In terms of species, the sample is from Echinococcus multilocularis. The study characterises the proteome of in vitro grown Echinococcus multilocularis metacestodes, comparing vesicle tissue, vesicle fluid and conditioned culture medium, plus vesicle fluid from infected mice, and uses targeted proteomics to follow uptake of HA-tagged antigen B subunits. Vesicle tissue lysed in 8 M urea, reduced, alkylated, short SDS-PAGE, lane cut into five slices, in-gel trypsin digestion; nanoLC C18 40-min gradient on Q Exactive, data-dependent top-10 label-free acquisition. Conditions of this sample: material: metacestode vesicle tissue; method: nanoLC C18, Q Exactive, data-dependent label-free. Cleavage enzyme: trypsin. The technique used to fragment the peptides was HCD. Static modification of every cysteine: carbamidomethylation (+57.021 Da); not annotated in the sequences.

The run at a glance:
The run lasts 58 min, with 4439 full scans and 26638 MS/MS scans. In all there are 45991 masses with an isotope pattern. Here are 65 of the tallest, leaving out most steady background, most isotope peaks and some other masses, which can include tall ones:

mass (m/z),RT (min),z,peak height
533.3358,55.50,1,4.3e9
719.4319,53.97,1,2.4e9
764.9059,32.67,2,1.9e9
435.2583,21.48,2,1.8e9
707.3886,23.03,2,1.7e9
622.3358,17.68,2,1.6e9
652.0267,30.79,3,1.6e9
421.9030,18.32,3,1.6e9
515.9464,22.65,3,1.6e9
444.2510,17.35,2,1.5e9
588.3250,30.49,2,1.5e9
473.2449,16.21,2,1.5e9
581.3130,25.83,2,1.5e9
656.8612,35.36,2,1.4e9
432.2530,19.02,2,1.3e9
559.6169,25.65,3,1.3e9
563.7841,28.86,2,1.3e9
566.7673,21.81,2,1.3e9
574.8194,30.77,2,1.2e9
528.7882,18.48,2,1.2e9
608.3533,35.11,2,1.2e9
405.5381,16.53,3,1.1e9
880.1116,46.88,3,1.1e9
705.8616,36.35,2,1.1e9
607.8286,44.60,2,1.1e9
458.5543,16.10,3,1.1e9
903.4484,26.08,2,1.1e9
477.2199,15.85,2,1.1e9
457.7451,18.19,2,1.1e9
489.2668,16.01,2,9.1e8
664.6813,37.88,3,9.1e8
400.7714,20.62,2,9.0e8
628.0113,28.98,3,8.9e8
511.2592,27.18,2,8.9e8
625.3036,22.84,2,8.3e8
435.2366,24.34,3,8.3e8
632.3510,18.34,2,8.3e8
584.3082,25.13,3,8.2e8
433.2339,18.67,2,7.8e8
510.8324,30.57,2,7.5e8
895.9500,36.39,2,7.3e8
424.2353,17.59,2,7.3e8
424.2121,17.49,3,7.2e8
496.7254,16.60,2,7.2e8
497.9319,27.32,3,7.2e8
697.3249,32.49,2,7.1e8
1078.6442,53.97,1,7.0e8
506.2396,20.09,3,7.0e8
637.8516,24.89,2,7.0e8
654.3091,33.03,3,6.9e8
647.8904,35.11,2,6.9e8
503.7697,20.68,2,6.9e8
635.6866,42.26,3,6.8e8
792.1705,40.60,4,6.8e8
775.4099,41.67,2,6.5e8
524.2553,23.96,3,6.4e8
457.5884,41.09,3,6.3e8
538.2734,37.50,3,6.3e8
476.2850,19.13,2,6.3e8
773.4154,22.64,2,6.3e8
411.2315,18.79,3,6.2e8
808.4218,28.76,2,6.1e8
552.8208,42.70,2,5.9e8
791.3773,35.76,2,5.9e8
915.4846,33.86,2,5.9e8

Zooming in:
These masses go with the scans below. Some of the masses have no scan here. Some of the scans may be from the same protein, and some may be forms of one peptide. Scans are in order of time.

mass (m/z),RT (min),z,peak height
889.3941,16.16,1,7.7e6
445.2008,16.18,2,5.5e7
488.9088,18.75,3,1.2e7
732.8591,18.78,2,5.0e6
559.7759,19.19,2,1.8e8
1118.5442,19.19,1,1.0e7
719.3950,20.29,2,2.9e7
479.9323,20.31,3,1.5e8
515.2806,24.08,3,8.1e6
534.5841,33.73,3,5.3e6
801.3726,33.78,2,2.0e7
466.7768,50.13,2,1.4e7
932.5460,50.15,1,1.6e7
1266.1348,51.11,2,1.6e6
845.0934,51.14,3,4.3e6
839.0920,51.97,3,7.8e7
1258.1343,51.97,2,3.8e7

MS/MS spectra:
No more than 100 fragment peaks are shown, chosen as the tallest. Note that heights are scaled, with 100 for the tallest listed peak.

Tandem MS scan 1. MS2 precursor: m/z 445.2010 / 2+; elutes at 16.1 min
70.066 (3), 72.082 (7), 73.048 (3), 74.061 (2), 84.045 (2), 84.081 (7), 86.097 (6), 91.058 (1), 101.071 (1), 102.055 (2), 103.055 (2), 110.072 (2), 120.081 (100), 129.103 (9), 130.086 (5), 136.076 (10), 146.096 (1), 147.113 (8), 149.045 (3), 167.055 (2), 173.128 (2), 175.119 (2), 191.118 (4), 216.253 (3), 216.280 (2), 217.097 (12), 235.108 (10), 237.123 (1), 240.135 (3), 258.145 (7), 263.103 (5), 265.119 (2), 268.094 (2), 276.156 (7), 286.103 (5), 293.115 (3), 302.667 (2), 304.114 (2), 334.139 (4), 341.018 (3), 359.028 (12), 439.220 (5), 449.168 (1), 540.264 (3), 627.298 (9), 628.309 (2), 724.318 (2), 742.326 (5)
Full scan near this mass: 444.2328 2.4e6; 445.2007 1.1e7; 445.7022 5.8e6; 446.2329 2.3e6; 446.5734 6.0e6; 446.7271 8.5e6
Top candidate: FDSTYEK [0.99]
From: Annexin (EmuJ_000243600, A0A087W1V1)
Ions assigned: 120.081: imm. F; 136.076: imm. Y; 235.108: a2; 627.298: y5; 129.103: y1-H2O; 147.113: y1; 258.145: y2-H2O; 84.081: imm. K-NH3; 276.156: y2; 742.326: y6; 286.103: DST-H2O internal; 439.220: y3; 263.103: b2; 130.086: y1-NH3; 293.115: YE internal; 540.264: y4; 74.061: imm. T; 265.119: TY internal; 102.055: imm. E; 84.045: imm. E-H2O; 724.318: y6-H2O; 304.114: DST internal; 237.123: TY-CO internal

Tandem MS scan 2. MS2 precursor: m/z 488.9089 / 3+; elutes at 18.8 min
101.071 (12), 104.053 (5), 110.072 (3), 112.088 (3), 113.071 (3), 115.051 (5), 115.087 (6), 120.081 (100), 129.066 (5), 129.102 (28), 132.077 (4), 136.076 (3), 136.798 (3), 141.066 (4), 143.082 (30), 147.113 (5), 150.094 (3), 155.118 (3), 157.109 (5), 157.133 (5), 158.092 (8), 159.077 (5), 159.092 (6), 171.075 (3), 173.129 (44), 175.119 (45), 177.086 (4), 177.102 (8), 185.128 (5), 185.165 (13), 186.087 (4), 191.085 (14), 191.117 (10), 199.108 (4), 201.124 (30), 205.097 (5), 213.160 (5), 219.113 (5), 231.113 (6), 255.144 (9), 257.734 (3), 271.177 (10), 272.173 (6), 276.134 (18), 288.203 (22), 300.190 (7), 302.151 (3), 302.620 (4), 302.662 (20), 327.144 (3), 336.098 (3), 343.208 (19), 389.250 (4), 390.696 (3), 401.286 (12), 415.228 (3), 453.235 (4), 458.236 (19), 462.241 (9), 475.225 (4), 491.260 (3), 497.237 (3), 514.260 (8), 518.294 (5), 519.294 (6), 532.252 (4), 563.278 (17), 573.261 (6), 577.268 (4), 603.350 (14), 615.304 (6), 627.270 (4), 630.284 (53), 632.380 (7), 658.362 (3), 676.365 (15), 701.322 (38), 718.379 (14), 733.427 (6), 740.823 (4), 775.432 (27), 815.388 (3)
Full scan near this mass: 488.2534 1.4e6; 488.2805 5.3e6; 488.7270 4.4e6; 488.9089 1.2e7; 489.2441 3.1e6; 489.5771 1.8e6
Top candidate: SMKGAGTNDDSLIR [0.99]
From: Annexin (EmuJ_000243600, A0A087W1V1)
Ions assigned: 175.119: y1; 288.203: y2; 458.236: y8-H2O 2+; 191.085: a2; 603.350: y5; 718.379: y6; 401.286: y3; 271.177: y2-NH3; 158.092: y1-NH3; 615.304: b7-H2O; 157.109: y1-H2O; 104.053: imm. M; 475.225: b5; 532.252: b6; 815.388: y7-NH3; 112.088: imm. R-NH3
Likely co-fragmented peptide: TVVITTEGR/2 at m/z 488.28, with 201.124: b2; 300.190: b3; 563.278: y5; 676.365: y6; 775.432: y7

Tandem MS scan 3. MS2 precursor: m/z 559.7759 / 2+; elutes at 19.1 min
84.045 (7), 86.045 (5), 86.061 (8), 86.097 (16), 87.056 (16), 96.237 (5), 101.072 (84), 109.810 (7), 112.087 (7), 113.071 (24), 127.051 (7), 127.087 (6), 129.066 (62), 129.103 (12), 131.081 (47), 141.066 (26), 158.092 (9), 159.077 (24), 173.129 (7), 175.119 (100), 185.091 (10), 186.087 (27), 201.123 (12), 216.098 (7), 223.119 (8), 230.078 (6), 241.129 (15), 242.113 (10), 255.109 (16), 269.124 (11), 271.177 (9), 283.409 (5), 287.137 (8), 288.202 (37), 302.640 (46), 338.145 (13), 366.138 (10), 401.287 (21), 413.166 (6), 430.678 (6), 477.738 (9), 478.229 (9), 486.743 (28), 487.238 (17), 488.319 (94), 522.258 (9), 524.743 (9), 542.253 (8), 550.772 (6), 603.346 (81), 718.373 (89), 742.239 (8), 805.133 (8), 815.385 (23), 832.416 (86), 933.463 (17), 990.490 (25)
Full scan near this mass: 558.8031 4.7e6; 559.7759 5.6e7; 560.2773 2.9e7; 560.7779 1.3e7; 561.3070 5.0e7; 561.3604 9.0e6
Against scan 2, the neutral mass is about 346.17 Da lighter. The peaks in common include scan 2's y1, y2, y3, y5 and y6. Shifted by that mass: scan 2's b6 to 186.087 (b3 here).
Top candidate: GAGTNDDSLIR [0.99]
From: Annexin (EmuJ_000243600, A0A087W1V1)
Ions assigned: 175.119: y1; 488.319: y4; 718.373: y6; 832.416: y7; 101.072: a2; 603.346: y5; 129.066: b2; 131.081: GT-CO internal; 288.202: y2; 486.743: y9-H2O 2+; 186.087: b3; 141.066: GT-H2O internal; 990.490: y9; 159.077: GT internal; 815.385: y7-NH3; 401.287: y3; 487.238: y9-NH3 2+; 933.463: y8; 87.056: imm. N; 86.097: imm. L/I; 201.123: SL internal; 269.124: b4-H2O; 271.177: y2-NH3; 158.092: a3; 522.258: y10-H2O 2+; 287.137: b4; 216.098: TN internal; 173.129: SL-CO internal; 112.087: imm. R-NH3; 230.078: ND internal; 550.772: p-H2O 2+

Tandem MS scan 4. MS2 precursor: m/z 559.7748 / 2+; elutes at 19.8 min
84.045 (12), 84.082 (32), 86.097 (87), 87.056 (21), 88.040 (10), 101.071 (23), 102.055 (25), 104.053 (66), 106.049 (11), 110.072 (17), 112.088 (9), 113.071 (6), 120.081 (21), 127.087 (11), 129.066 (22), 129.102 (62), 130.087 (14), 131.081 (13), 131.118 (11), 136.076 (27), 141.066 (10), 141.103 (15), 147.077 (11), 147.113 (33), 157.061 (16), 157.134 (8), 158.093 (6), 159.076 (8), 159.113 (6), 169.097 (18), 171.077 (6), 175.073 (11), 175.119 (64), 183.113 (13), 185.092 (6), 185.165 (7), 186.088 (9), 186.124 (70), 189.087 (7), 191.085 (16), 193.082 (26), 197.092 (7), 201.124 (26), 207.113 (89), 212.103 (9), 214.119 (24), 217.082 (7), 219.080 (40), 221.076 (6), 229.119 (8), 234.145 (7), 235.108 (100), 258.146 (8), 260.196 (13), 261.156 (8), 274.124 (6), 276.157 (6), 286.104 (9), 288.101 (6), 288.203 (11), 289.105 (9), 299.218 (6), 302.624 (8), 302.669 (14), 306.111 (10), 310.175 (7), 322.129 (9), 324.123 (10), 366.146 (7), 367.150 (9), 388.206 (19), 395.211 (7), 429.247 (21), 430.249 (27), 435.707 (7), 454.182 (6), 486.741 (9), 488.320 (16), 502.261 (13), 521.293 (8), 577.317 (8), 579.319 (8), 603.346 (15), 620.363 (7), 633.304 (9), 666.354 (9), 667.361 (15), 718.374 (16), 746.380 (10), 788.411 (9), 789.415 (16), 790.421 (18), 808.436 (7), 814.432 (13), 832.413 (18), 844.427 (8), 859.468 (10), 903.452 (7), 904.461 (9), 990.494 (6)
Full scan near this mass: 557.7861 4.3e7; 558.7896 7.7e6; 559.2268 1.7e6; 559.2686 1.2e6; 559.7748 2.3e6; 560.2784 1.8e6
Same precursor as scan 3. Shared peaks include that scan's b3, y1, y2, y4, y5, y6, y7 and y9.
Top candidate: GAGTNDDSLIR [0.99]
From: Annexin (EmuJ_000243600, A0A087W1V1)
Ions assigned: 86.097: imm. L/I; 175.119: y1; 101.071: a2; 129.066: b2; 87.056: imm. N; 832.413: y7; 718.374: y6; 488.320: y4; 603.346: y5; 288.203: y2; 88.040: imm. D; 186.088: b3; 486.741: y9-H2O 2+; 112.088: imm. R-NH3; 158.093: a3; 990.494: y9

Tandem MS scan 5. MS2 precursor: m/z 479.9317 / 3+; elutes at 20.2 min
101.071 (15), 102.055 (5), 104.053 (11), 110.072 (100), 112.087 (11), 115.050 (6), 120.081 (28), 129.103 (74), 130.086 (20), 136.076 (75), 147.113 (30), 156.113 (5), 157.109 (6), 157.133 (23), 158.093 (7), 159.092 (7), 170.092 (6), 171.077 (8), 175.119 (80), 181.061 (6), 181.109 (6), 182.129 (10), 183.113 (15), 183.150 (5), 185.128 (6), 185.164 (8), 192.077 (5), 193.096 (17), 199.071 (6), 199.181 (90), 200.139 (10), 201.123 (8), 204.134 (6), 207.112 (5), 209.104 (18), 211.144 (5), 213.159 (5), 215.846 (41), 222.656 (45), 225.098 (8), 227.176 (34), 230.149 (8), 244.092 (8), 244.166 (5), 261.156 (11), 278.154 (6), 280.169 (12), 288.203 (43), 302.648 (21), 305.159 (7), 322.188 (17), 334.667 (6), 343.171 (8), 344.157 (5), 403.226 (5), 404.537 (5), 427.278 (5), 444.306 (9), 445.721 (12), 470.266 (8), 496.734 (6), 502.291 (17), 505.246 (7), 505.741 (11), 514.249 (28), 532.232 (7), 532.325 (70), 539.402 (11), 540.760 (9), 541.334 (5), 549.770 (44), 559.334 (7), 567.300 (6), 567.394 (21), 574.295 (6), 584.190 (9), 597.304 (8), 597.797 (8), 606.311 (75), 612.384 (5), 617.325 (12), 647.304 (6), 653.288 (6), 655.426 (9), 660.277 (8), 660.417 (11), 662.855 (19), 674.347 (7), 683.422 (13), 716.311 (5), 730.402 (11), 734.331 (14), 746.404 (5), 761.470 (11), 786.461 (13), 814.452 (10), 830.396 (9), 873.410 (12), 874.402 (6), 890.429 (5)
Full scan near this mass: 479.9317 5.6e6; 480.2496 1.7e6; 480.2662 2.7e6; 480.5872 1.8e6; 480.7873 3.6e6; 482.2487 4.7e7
Top candidate: IILAHSEDDLRR [0.99]
From: Annexin (EmuJ_000243600, A0A087W1V1)
Ions assigned: 110.072: imm. H; 199.181: a2; 175.119: y1; 606.311: y10 2+; 222.656: y3 2+; 549.770: y9 2+; 227.176: b2; 514.249: y8 2+; 662.855: y11 2+; 322.188: LAH internal; 280.169: y4 2+; 873.410: y7-NH3; 445.721: y7 2+; 505.741: y8-NH3 2+; 112.087: imm. R-NH3; 444.306: y3; 540.760: y9-H2O 2+; 597.797: y10-NH3 2+; 597.304: y10-H2O 2+; 158.093: y1-NH3; 559.334: y4; 505.246: y8-H2O 2+; 157.109: y1-H2O; 890.429: y7; 427.278: y3-NH3; 102.055: imm. E

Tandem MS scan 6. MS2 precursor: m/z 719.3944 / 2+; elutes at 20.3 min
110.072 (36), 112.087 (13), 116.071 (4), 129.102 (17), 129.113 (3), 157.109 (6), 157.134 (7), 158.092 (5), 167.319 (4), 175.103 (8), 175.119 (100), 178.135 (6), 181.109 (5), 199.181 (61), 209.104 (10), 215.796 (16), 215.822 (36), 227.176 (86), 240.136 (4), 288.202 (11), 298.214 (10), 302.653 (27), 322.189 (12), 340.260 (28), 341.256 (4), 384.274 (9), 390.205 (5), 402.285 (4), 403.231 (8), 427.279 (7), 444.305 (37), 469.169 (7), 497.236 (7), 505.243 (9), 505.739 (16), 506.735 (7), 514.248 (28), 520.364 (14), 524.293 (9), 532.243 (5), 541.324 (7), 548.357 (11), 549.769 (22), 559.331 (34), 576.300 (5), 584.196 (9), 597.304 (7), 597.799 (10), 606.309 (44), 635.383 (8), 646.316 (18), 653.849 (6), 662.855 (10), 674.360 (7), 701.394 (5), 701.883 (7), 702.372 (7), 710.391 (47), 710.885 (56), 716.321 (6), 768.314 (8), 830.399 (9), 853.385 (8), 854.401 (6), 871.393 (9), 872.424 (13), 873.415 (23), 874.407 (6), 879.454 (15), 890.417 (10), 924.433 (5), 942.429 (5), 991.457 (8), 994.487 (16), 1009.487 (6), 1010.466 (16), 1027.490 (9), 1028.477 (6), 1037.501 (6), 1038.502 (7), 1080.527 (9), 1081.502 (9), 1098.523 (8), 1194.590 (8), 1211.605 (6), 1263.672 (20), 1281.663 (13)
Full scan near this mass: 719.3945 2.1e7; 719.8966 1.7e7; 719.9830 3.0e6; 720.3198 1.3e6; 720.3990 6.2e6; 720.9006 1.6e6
Same neutral mass as scan 5, in a different charge state and at about the same time. Shared peaks include scan 5's b2, y1, y3, y4, y8 2+, y9 2+, y10 2+ and y11 2+.
Top candidate: IILAHSEDDLRR [0.99]
From: Annexin (EmuJ_000243600, A0A087W1V1)
Ions assigned: 175.119: y1; 227.176: b2; 199.181: a2; 710.885: p-NH3 2+; 710.391: p-H2O 2+; 606.309: y10 2+; 444.305: y3; 110.072: imm. H; 559.331: y4; 514.248: y8 2+; 340.260: b3; 873.415: y7-NH3; 549.769: y9 2+; 1263.672: b11; 505.739: y8-NH3 2+; 994.487: b9; 1010.466: y8-NH3; 879.454: b8; 520.364: a5; 112.087: imm. R-NH3; 872.424: y7-H2O; 322.189: LAH internal; 548.357: b5; 298.214: ILA internal; 597.799: y10-NH3 2+; 209.104: AH internal; 662.855: y11 2+; 1081.502: y9-NH3; 505.243: y8-H2O 2+; 1027.490: y8; 1080.527: y9-H2O; 1194.590: y10-NH3; 635.383: b6; 1098.523: y9; 674.360: y5; 427.279: y3-NH3; 469.169: HSED internal; 597.304: y10-H2O 2+; 541.324: y4-H2O; 653.849: y11-H2O 2+; 1009.487: y8-H2O; 157.109: y1-H2O; 1211.605: y10; 181.109: AH-CO internal; 158.092: y1-NH3; 129.113: imm. R

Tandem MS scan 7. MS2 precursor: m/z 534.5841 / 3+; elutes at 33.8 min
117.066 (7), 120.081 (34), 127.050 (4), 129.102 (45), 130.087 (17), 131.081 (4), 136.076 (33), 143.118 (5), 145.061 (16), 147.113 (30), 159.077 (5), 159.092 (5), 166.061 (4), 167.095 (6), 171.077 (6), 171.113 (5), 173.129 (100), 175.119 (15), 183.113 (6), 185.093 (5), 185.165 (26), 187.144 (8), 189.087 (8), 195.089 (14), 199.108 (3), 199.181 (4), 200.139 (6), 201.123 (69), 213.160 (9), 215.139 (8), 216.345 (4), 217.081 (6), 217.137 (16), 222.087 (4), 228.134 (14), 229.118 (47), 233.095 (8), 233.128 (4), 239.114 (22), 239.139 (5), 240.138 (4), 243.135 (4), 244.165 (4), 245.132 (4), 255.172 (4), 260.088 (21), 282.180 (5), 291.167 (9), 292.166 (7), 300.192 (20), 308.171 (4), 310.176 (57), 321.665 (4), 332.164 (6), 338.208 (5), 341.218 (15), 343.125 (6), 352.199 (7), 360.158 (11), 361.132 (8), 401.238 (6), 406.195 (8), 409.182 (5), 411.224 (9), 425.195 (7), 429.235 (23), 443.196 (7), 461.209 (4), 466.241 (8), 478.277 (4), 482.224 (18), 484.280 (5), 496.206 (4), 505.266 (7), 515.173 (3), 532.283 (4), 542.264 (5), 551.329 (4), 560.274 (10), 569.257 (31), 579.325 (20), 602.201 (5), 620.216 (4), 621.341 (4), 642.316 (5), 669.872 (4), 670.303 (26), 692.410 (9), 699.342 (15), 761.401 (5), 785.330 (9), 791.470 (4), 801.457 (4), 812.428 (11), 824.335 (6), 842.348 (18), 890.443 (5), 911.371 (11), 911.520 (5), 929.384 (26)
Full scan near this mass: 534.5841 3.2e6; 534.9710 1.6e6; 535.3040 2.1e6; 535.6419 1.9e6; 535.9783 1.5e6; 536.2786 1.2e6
Top candidate: SLVEMISGDTSGDYK [0.99]
From: Annexin (EmuJ_000243600, A0A087W1V1)
Ions assigned: 173.129: a2; 201.123: b2; 310.176: y2; 229.118: VE internal; 129.102: y1-H2O; 136.076: imm. Y; 569.257: y5; 147.113: y1; 185.165: LV-CO internal; 670.303: y6; 929.384: y9; 429.235: b4; 260.088: SGD internal; 300.192: b3; 482.224: y4; 842.348: y8; 130.087: y1-NH3; 145.061: SG internal; 217.137: MI-CO internal; 911.371: y9-H2O; 360.158: VEM internal; 560.274: b5; 785.330: y7; 213.160: LV internal; 411.224: b4-H2O; 189.087: TS internal; 292.166: y2-H2O; 117.066: SG-CO internal; 183.113: b2-H2O; 824.335: y8-H2O; 217.081: DT internal; 332.164: MIS internal; 401.238: a4; 171.077: TS-H2O internal; 542.264: b5-H2O; 282.180: b3-H2O; 127.050: SG-H2O internal; 461.209: EMIS internal; 532.283: a5; 245.132: MI internal
Likely co-fragmented peptide: THINLIVIGHVDSGK/3 at m/z 534.97, with 239.114: b2; 291.167: y3; 352.199: b3; 406.195: y4; 466.241: b4; 579.325: b5; 642.316: y6; 692.410: b6; 699.342: y7; 812.428: y8

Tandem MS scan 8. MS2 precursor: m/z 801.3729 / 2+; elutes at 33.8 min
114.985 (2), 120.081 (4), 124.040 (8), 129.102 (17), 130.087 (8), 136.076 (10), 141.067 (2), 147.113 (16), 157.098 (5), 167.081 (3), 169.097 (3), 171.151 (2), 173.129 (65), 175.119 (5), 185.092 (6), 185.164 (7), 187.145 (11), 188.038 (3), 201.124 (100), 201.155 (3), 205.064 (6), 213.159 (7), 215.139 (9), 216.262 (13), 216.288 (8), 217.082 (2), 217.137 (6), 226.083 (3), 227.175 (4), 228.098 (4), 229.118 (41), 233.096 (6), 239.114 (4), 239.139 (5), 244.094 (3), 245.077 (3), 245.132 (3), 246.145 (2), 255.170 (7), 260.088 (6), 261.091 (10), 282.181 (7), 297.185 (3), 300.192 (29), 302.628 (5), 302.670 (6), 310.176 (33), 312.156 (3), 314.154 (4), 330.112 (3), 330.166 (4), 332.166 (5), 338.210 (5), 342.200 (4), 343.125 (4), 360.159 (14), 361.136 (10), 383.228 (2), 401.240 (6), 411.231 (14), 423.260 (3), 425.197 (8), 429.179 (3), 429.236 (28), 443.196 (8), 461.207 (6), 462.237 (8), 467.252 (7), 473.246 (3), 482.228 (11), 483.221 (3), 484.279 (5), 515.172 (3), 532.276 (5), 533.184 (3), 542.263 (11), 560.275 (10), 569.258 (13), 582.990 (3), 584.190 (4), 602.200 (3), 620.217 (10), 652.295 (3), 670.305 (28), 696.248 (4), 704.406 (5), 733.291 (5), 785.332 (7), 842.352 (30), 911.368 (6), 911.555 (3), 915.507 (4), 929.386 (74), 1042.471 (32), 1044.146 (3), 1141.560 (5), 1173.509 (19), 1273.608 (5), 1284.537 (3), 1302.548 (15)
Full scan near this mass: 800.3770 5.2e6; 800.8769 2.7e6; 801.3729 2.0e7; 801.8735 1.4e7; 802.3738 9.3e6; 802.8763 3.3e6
Same neutral mass as scan 7, in a different charge state and at about the same time. The peaks in common include scan 7's y1, y2, y4, y5, y6, y7, y8 and y9.
Top candidate: SLVEMISGDTSGDYK [0.99]
From: Annexin (EmuJ_000243600, A0A087W1V1)
Ions assigned: 201.124: b2; 929.386: y9; 173.129: a2; 229.118: VE internal; 310.176: y2; 1042.471: y10; 842.352: y8; 300.192: b3; 429.236: b4; 670.305: y6; 1173.509: y11; 129.102: y1-H2O; 147.113: y1; 1302.548: y12; 360.159: VEM internal; 569.258: y5; 482.228: y4; 542.263: b5-H2O; 560.275: b5; 136.076: imm. Y; 261.091: EM internal; 361.136: SGDT internal; 130.087: y1-NH3; 185.164: LV-CO internal; 213.159: LV internal; 785.332: y7; 282.181: b3-H2O; 911.368: y9-H2O; 217.137: MI-CO internal; 233.096: EM-CO internal; 260.088: SGD internal; 461.207: EMIS internal; 401.240: a4; 332.166: MIS internal; 342.200: LVE internal; 314.154: MIS-H2O internal; 1284.537: y12-H2O; 245.132: MI internal; 652.295: y6-H2O; 473.246: LVEM internal; 217.082: DT internal

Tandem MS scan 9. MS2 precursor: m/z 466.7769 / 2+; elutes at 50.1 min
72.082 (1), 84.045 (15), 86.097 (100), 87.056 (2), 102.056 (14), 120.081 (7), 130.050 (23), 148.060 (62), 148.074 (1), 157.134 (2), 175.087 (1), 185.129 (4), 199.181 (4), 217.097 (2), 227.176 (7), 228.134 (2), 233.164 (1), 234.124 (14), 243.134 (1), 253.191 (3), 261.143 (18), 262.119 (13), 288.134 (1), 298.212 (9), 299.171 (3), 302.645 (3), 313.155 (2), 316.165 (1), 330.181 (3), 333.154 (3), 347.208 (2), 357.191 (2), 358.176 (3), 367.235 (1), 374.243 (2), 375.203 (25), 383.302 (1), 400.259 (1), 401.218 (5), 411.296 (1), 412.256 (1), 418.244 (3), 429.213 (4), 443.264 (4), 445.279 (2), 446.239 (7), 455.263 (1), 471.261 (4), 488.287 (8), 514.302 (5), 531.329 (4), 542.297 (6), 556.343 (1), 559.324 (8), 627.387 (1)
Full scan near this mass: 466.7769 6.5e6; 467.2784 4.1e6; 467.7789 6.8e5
Top candidate: NFLLAILE [0.99]
From: Annexin (EmuJ_000243600, A0A087W1V1)
Ions assigned: 86.097: imm. L/I; 148.060: y1; 375.203: b3; 130.050: y1-H2O; 261.143: y2; 84.045: imm. E-H2O; 102.056: imm. E; 234.124: a2; 262.119: b2; 298.212: LLA internal; 559.324: b5; 488.287: b4; 227.176: LL internal; 120.081: imm. F; 542.297: b5-NH3; 185.129: LA internal; 199.181: LL-CO internal; 531.329: a5; 471.261: b4-NH3; 358.176: b3-NH3; 374.243: FLL internal; 347.208: a3; 357.191: b3-H2O; 157.134: LA-CO internal; 87.056: a1; 445.279: FLLA internal; 411.296: LLAI internal; 243.134: y2-H2O

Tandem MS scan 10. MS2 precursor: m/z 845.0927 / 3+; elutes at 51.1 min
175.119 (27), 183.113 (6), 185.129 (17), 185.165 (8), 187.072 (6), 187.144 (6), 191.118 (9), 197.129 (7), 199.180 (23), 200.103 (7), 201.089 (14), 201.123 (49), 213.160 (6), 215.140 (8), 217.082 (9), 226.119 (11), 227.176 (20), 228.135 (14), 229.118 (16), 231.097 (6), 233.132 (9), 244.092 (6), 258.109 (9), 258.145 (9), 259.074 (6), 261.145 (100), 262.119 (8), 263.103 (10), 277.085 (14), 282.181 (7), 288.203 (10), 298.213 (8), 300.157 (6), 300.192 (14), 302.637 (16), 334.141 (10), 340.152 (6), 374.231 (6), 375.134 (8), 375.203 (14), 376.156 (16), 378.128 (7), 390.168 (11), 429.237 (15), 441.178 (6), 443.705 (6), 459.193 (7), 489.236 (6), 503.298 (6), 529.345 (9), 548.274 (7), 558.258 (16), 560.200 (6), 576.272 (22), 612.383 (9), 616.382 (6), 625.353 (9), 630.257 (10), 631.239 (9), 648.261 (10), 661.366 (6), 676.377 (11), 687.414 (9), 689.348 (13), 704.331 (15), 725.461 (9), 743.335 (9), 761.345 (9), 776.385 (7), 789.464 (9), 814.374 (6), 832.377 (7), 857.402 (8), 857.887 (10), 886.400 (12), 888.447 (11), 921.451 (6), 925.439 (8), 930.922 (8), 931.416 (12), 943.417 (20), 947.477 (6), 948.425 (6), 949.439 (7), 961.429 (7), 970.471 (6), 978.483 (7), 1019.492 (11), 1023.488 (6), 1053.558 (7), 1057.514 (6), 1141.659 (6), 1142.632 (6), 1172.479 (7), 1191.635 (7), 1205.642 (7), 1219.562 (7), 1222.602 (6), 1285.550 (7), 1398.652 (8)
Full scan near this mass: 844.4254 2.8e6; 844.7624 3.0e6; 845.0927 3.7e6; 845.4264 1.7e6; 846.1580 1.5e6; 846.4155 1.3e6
Top candidate: SLVEM[Oxidation]ISGDTSGDYKNFLLAILE via the M+2 peak [0.98]
From: Annexin (EmuJ_000243600, A0A087W1V1)
Ions assigned: 261.145: y2; 201.123: b2; 576.272: b5; 376.156: VEM[Oxidation] internal; 558.258: b5-H2O; 429.237: b4; 375.203: NFL internal; 300.192: b3; 689.348: b6; 931.416: b17 2+ isotope; 390.168: EM[Oxidation]I internal; 625.353: b6-CH4SO; 258.145: ISG internal; 298.213: LLA internal; 857.402: b16 2+; 930.922: b17 2+; 978.483: y18 2+; 548.274: a5; 282.181: b3-H2O; 776.385: b7; 183.113: b2-H2O; 374.231: y3; 503.298: KNFL internal; 948.425: b9; 1222.602: y22 2+; 661.366: y11-NH3 2+; 489.236: LVEM[Oxidation] internal

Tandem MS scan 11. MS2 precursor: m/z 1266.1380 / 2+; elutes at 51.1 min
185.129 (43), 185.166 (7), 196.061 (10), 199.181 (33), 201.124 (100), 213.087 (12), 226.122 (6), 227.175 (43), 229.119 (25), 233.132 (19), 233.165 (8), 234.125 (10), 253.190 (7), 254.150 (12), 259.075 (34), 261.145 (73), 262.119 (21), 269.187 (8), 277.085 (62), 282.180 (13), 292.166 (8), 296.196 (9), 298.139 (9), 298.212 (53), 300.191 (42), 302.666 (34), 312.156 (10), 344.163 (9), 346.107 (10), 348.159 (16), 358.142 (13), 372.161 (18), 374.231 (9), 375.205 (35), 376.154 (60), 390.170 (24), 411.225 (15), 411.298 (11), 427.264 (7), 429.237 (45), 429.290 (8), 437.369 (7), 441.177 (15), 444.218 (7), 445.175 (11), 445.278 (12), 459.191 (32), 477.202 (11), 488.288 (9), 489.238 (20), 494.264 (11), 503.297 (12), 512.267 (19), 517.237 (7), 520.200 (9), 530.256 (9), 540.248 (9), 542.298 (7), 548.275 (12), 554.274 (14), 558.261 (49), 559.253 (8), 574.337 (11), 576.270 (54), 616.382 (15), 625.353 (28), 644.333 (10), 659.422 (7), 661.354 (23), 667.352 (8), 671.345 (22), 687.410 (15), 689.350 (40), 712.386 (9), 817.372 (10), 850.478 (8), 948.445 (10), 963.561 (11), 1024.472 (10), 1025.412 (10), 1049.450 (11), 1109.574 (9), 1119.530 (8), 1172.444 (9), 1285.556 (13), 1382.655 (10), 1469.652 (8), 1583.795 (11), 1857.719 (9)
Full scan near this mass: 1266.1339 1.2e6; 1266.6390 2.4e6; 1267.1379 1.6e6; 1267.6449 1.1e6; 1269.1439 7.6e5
Compared with scan 8, this peptide measures about 929.53 Da heavier. Recurring here: that scan's b2, b3 and b4.
Top candidate: SLVEM[Oxidation]ISGDTSGDYKNFLLAILE [0.90]
From: Annexin (EmuJ_000243600, A0A087W1V1)
Ions assigned: 201.124: b2; 261.145: y2; 376.154: VEM[Oxidation] internal; 576.270: b5; 298.212: LLA internal; 558.261: b5-H2O; 429.237: b4; 300.191: b3; 689.350: b6; 375.205: NFL internal; 625.353: b6-CH4SO; 390.170: EM[Oxidation]I internal; 661.354: y11-NH3 2+; 671.345: b6-H2O; 489.238: LVEM[Oxidation] internal; 372.161: EM[Oxidation]I-H2O internal; 348.159: M[Oxidation]IS internal; 411.225: b4-H2O; 358.142: VEM[Oxidation]-H2O internal; 282.180: b3-H2O; 548.275: a5; 503.297: KNFL internal; 477.202: EM[Oxidation]IS internal; 411.298: LLAI internal; 948.445: b9; 374.231: y3; 712.386: b7-CH4SO; 488.288: NFLL internal

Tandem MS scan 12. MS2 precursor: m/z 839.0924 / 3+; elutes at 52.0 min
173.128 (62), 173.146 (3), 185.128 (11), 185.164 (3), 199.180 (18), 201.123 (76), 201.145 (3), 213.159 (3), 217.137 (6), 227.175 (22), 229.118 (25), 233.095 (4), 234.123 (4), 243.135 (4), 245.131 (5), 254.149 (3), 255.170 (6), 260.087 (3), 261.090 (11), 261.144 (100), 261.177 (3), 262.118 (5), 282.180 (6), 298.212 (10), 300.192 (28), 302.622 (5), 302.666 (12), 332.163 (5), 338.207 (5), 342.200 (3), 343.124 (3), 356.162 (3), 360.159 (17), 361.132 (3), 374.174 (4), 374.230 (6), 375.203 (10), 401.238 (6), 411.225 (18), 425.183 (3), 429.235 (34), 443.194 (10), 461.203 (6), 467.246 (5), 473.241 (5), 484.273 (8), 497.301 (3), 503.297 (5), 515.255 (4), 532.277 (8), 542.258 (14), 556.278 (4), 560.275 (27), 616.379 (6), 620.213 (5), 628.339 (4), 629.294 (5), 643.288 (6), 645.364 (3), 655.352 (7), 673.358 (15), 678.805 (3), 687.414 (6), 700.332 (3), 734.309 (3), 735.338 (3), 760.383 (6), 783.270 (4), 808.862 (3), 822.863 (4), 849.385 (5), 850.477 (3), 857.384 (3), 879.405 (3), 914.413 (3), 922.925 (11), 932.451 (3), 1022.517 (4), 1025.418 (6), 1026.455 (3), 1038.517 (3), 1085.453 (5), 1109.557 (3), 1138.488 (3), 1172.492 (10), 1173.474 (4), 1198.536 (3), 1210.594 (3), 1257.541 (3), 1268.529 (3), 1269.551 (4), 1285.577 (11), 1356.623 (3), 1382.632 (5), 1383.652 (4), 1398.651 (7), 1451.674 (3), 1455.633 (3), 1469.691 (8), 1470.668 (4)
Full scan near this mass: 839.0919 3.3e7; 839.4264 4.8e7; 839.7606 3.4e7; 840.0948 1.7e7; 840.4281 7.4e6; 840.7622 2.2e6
Against scan 11, the neutral mass is about 16.01 Da lighter. The peaks in common include that scan's b2, b3, b4, y2 and y3. Moved by the same mass: that scan's b5 to 560.275, b6 to 673.358, b9 to 932.451.
Top candidate: SLVEMISGDTSGDYKNFLLAILE [0.99]
From: Annexin (EmuJ_000243600, A0A087W1V1)
Ions assigned: 261.144: y2; 201.123: b2; 173.128: a2; 429.235: b4; 300.192: b3; 560.275: b5; 229.118: VE internal; 227.175: LL internal; 199.180: LL-CO internal; 411.225: b4-H2O; 360.159: VEM internal; 673.358: b6; 542.258: b5-H2O; 922.925: b17 2+; 261.090: EM internal; 185.128: LA internal; 298.212: LLA internal; 375.203: NFL internal; 532.277: a5; 655.352: b6-H2O; 217.137: MI-CO internal; 401.238: a4; 461.203: EMIS internal; 282.180: b3-H2O; 760.383: b7; 374.230: y3; 849.385: b16 2+; 473.241: LVEM internal; 245.131: MI internal; 262.118: NF internal; 503.297: KNFL internal; 332.163: MIS internal; 243.135: y2-H2O; 233.095: EM-CO internal; 234.123: NF-CO internal; 374.174: EMI internal; 185.164: LV-CO internal; 260.087: SGD internal; 342.200: LVE internal; 213.159: LV internal; 645.364: a6; 356.162: EMI-H2O internal; 932.451: b9; 1455.633: b14

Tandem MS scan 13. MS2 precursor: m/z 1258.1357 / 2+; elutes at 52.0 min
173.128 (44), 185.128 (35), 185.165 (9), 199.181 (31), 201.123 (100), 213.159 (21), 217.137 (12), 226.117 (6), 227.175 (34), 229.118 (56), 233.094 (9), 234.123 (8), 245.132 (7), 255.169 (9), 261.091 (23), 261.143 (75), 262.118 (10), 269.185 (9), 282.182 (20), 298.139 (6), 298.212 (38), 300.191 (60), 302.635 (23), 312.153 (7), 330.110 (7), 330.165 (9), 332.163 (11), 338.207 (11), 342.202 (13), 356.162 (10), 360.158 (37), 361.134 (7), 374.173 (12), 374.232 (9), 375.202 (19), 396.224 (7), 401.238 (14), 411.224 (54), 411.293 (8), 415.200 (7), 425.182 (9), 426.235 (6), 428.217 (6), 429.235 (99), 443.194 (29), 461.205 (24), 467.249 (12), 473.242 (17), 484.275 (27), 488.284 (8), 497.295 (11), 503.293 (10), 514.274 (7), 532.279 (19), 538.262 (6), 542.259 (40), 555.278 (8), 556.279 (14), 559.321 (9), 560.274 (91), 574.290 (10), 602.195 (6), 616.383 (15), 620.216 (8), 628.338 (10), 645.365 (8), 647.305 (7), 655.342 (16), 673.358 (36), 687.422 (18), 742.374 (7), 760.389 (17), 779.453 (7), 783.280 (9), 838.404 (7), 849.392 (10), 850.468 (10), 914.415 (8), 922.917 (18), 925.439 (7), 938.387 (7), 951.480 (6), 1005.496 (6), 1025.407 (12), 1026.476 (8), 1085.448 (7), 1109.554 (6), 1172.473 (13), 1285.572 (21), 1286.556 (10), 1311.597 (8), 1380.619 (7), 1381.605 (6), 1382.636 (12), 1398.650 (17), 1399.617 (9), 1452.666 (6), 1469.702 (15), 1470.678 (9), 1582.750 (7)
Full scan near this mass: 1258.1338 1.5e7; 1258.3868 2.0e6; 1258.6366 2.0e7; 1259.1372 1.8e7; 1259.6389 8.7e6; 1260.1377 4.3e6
Same neutral mass as scan 12, at another charge and at about the same time. Recurring here: scan 12's b4, b5, b6, b7, b16 2+, b17 2+, y2 and y3.
Top candidate: SLVEMISGDTSGDYKNFLLAILE [0.90]
From: Annexin (EmuJ_000243600, A0A087W1V1)
Ions assigned: 201.123: b2; 429.235: b4; 560.274: b5; 261.143: y2; 300.191: b3; 411.224: b4-H2O; 173.128: a2; 542.259: b5-H2O; 298.212: LLA internal; 360.158: VEM internal; 673.358: b6; 461.205: EMIS internal; 282.182: b3-H2O; 532.279: a5; 375.202: NFL internal; 922.917: b17 2+; 473.242: LVEM internal; 760.389: b7; 655.342: b6-H2O; 401.238: a4; 342.202: LVE internal; 374.173: EMI internal; 332.163: MIS internal; 849.392: b16 2+; 356.162: EMI-H2O internal; 503.293: KNFL internal; 374.232: y3; 488.284: NFLL internal; 645.365: a6; 361.134: SGDT internal; 742.374: b7-H2O

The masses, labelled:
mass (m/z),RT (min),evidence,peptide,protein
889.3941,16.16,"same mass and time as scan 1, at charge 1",FDSTYEK,Annexin (A0A087W1V1)
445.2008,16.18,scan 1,FDSTYEK,Annexin (A0A087W1V1)
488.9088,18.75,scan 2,SMKGAGTNDDSLIR,Annexin (A0A087W1V1)
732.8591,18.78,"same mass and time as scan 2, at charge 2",SMKGAGTNDDSLIR,Annexin (A0A087W1V1)
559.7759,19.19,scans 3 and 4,GAGTNDDSLIR,Annexin (A0A087W1V1)
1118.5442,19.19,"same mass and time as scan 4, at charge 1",GAGTNDDSLIR,Annexin (A0A087W1V1)
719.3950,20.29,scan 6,IILAHSEDDLRR,Annexin (A0A087W1V1)
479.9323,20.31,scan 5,IILAHSEDDLRR,Annexin (A0A087W1V1)
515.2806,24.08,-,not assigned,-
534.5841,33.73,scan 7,SLVEMISGDTSGDYK,Annexin (A0A087W1V1)
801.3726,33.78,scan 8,SLVEMISGDTSGDYK,Annexin (A0A087W1V1)
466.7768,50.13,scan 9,NFLLAILE,Annexin (A0A087W1V1)
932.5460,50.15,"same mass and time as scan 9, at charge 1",NFLLAILE,Annexin (A0A087W1V1)
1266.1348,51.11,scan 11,SLVEM[Oxidation]ISGDTSGDYKNFLLAILE,Annexin (A0A087W1V1)
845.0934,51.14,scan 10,SLVEM[Oxidation]ISGDTSGDYKNFLLAILE via the M+2 peak,Annexin (A0A087W1V1)
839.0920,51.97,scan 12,SLVEMISGDTSGDYKNFLLAILE,Annexin (A0A087W1V1)
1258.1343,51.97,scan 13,SLVEMISGDTSGDYKNFLLAILE,Annexin (A0A087W1V1)

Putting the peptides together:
- Scans 1, 2, 3, 4, 5, 6, 7, 8, 9, 10, 11, 12 and 13: 7 peptides of Annexin (EmuJ_000243600, A0A087W1V1). These scans cover residues 251-276 and 281-310 of its 310 residues.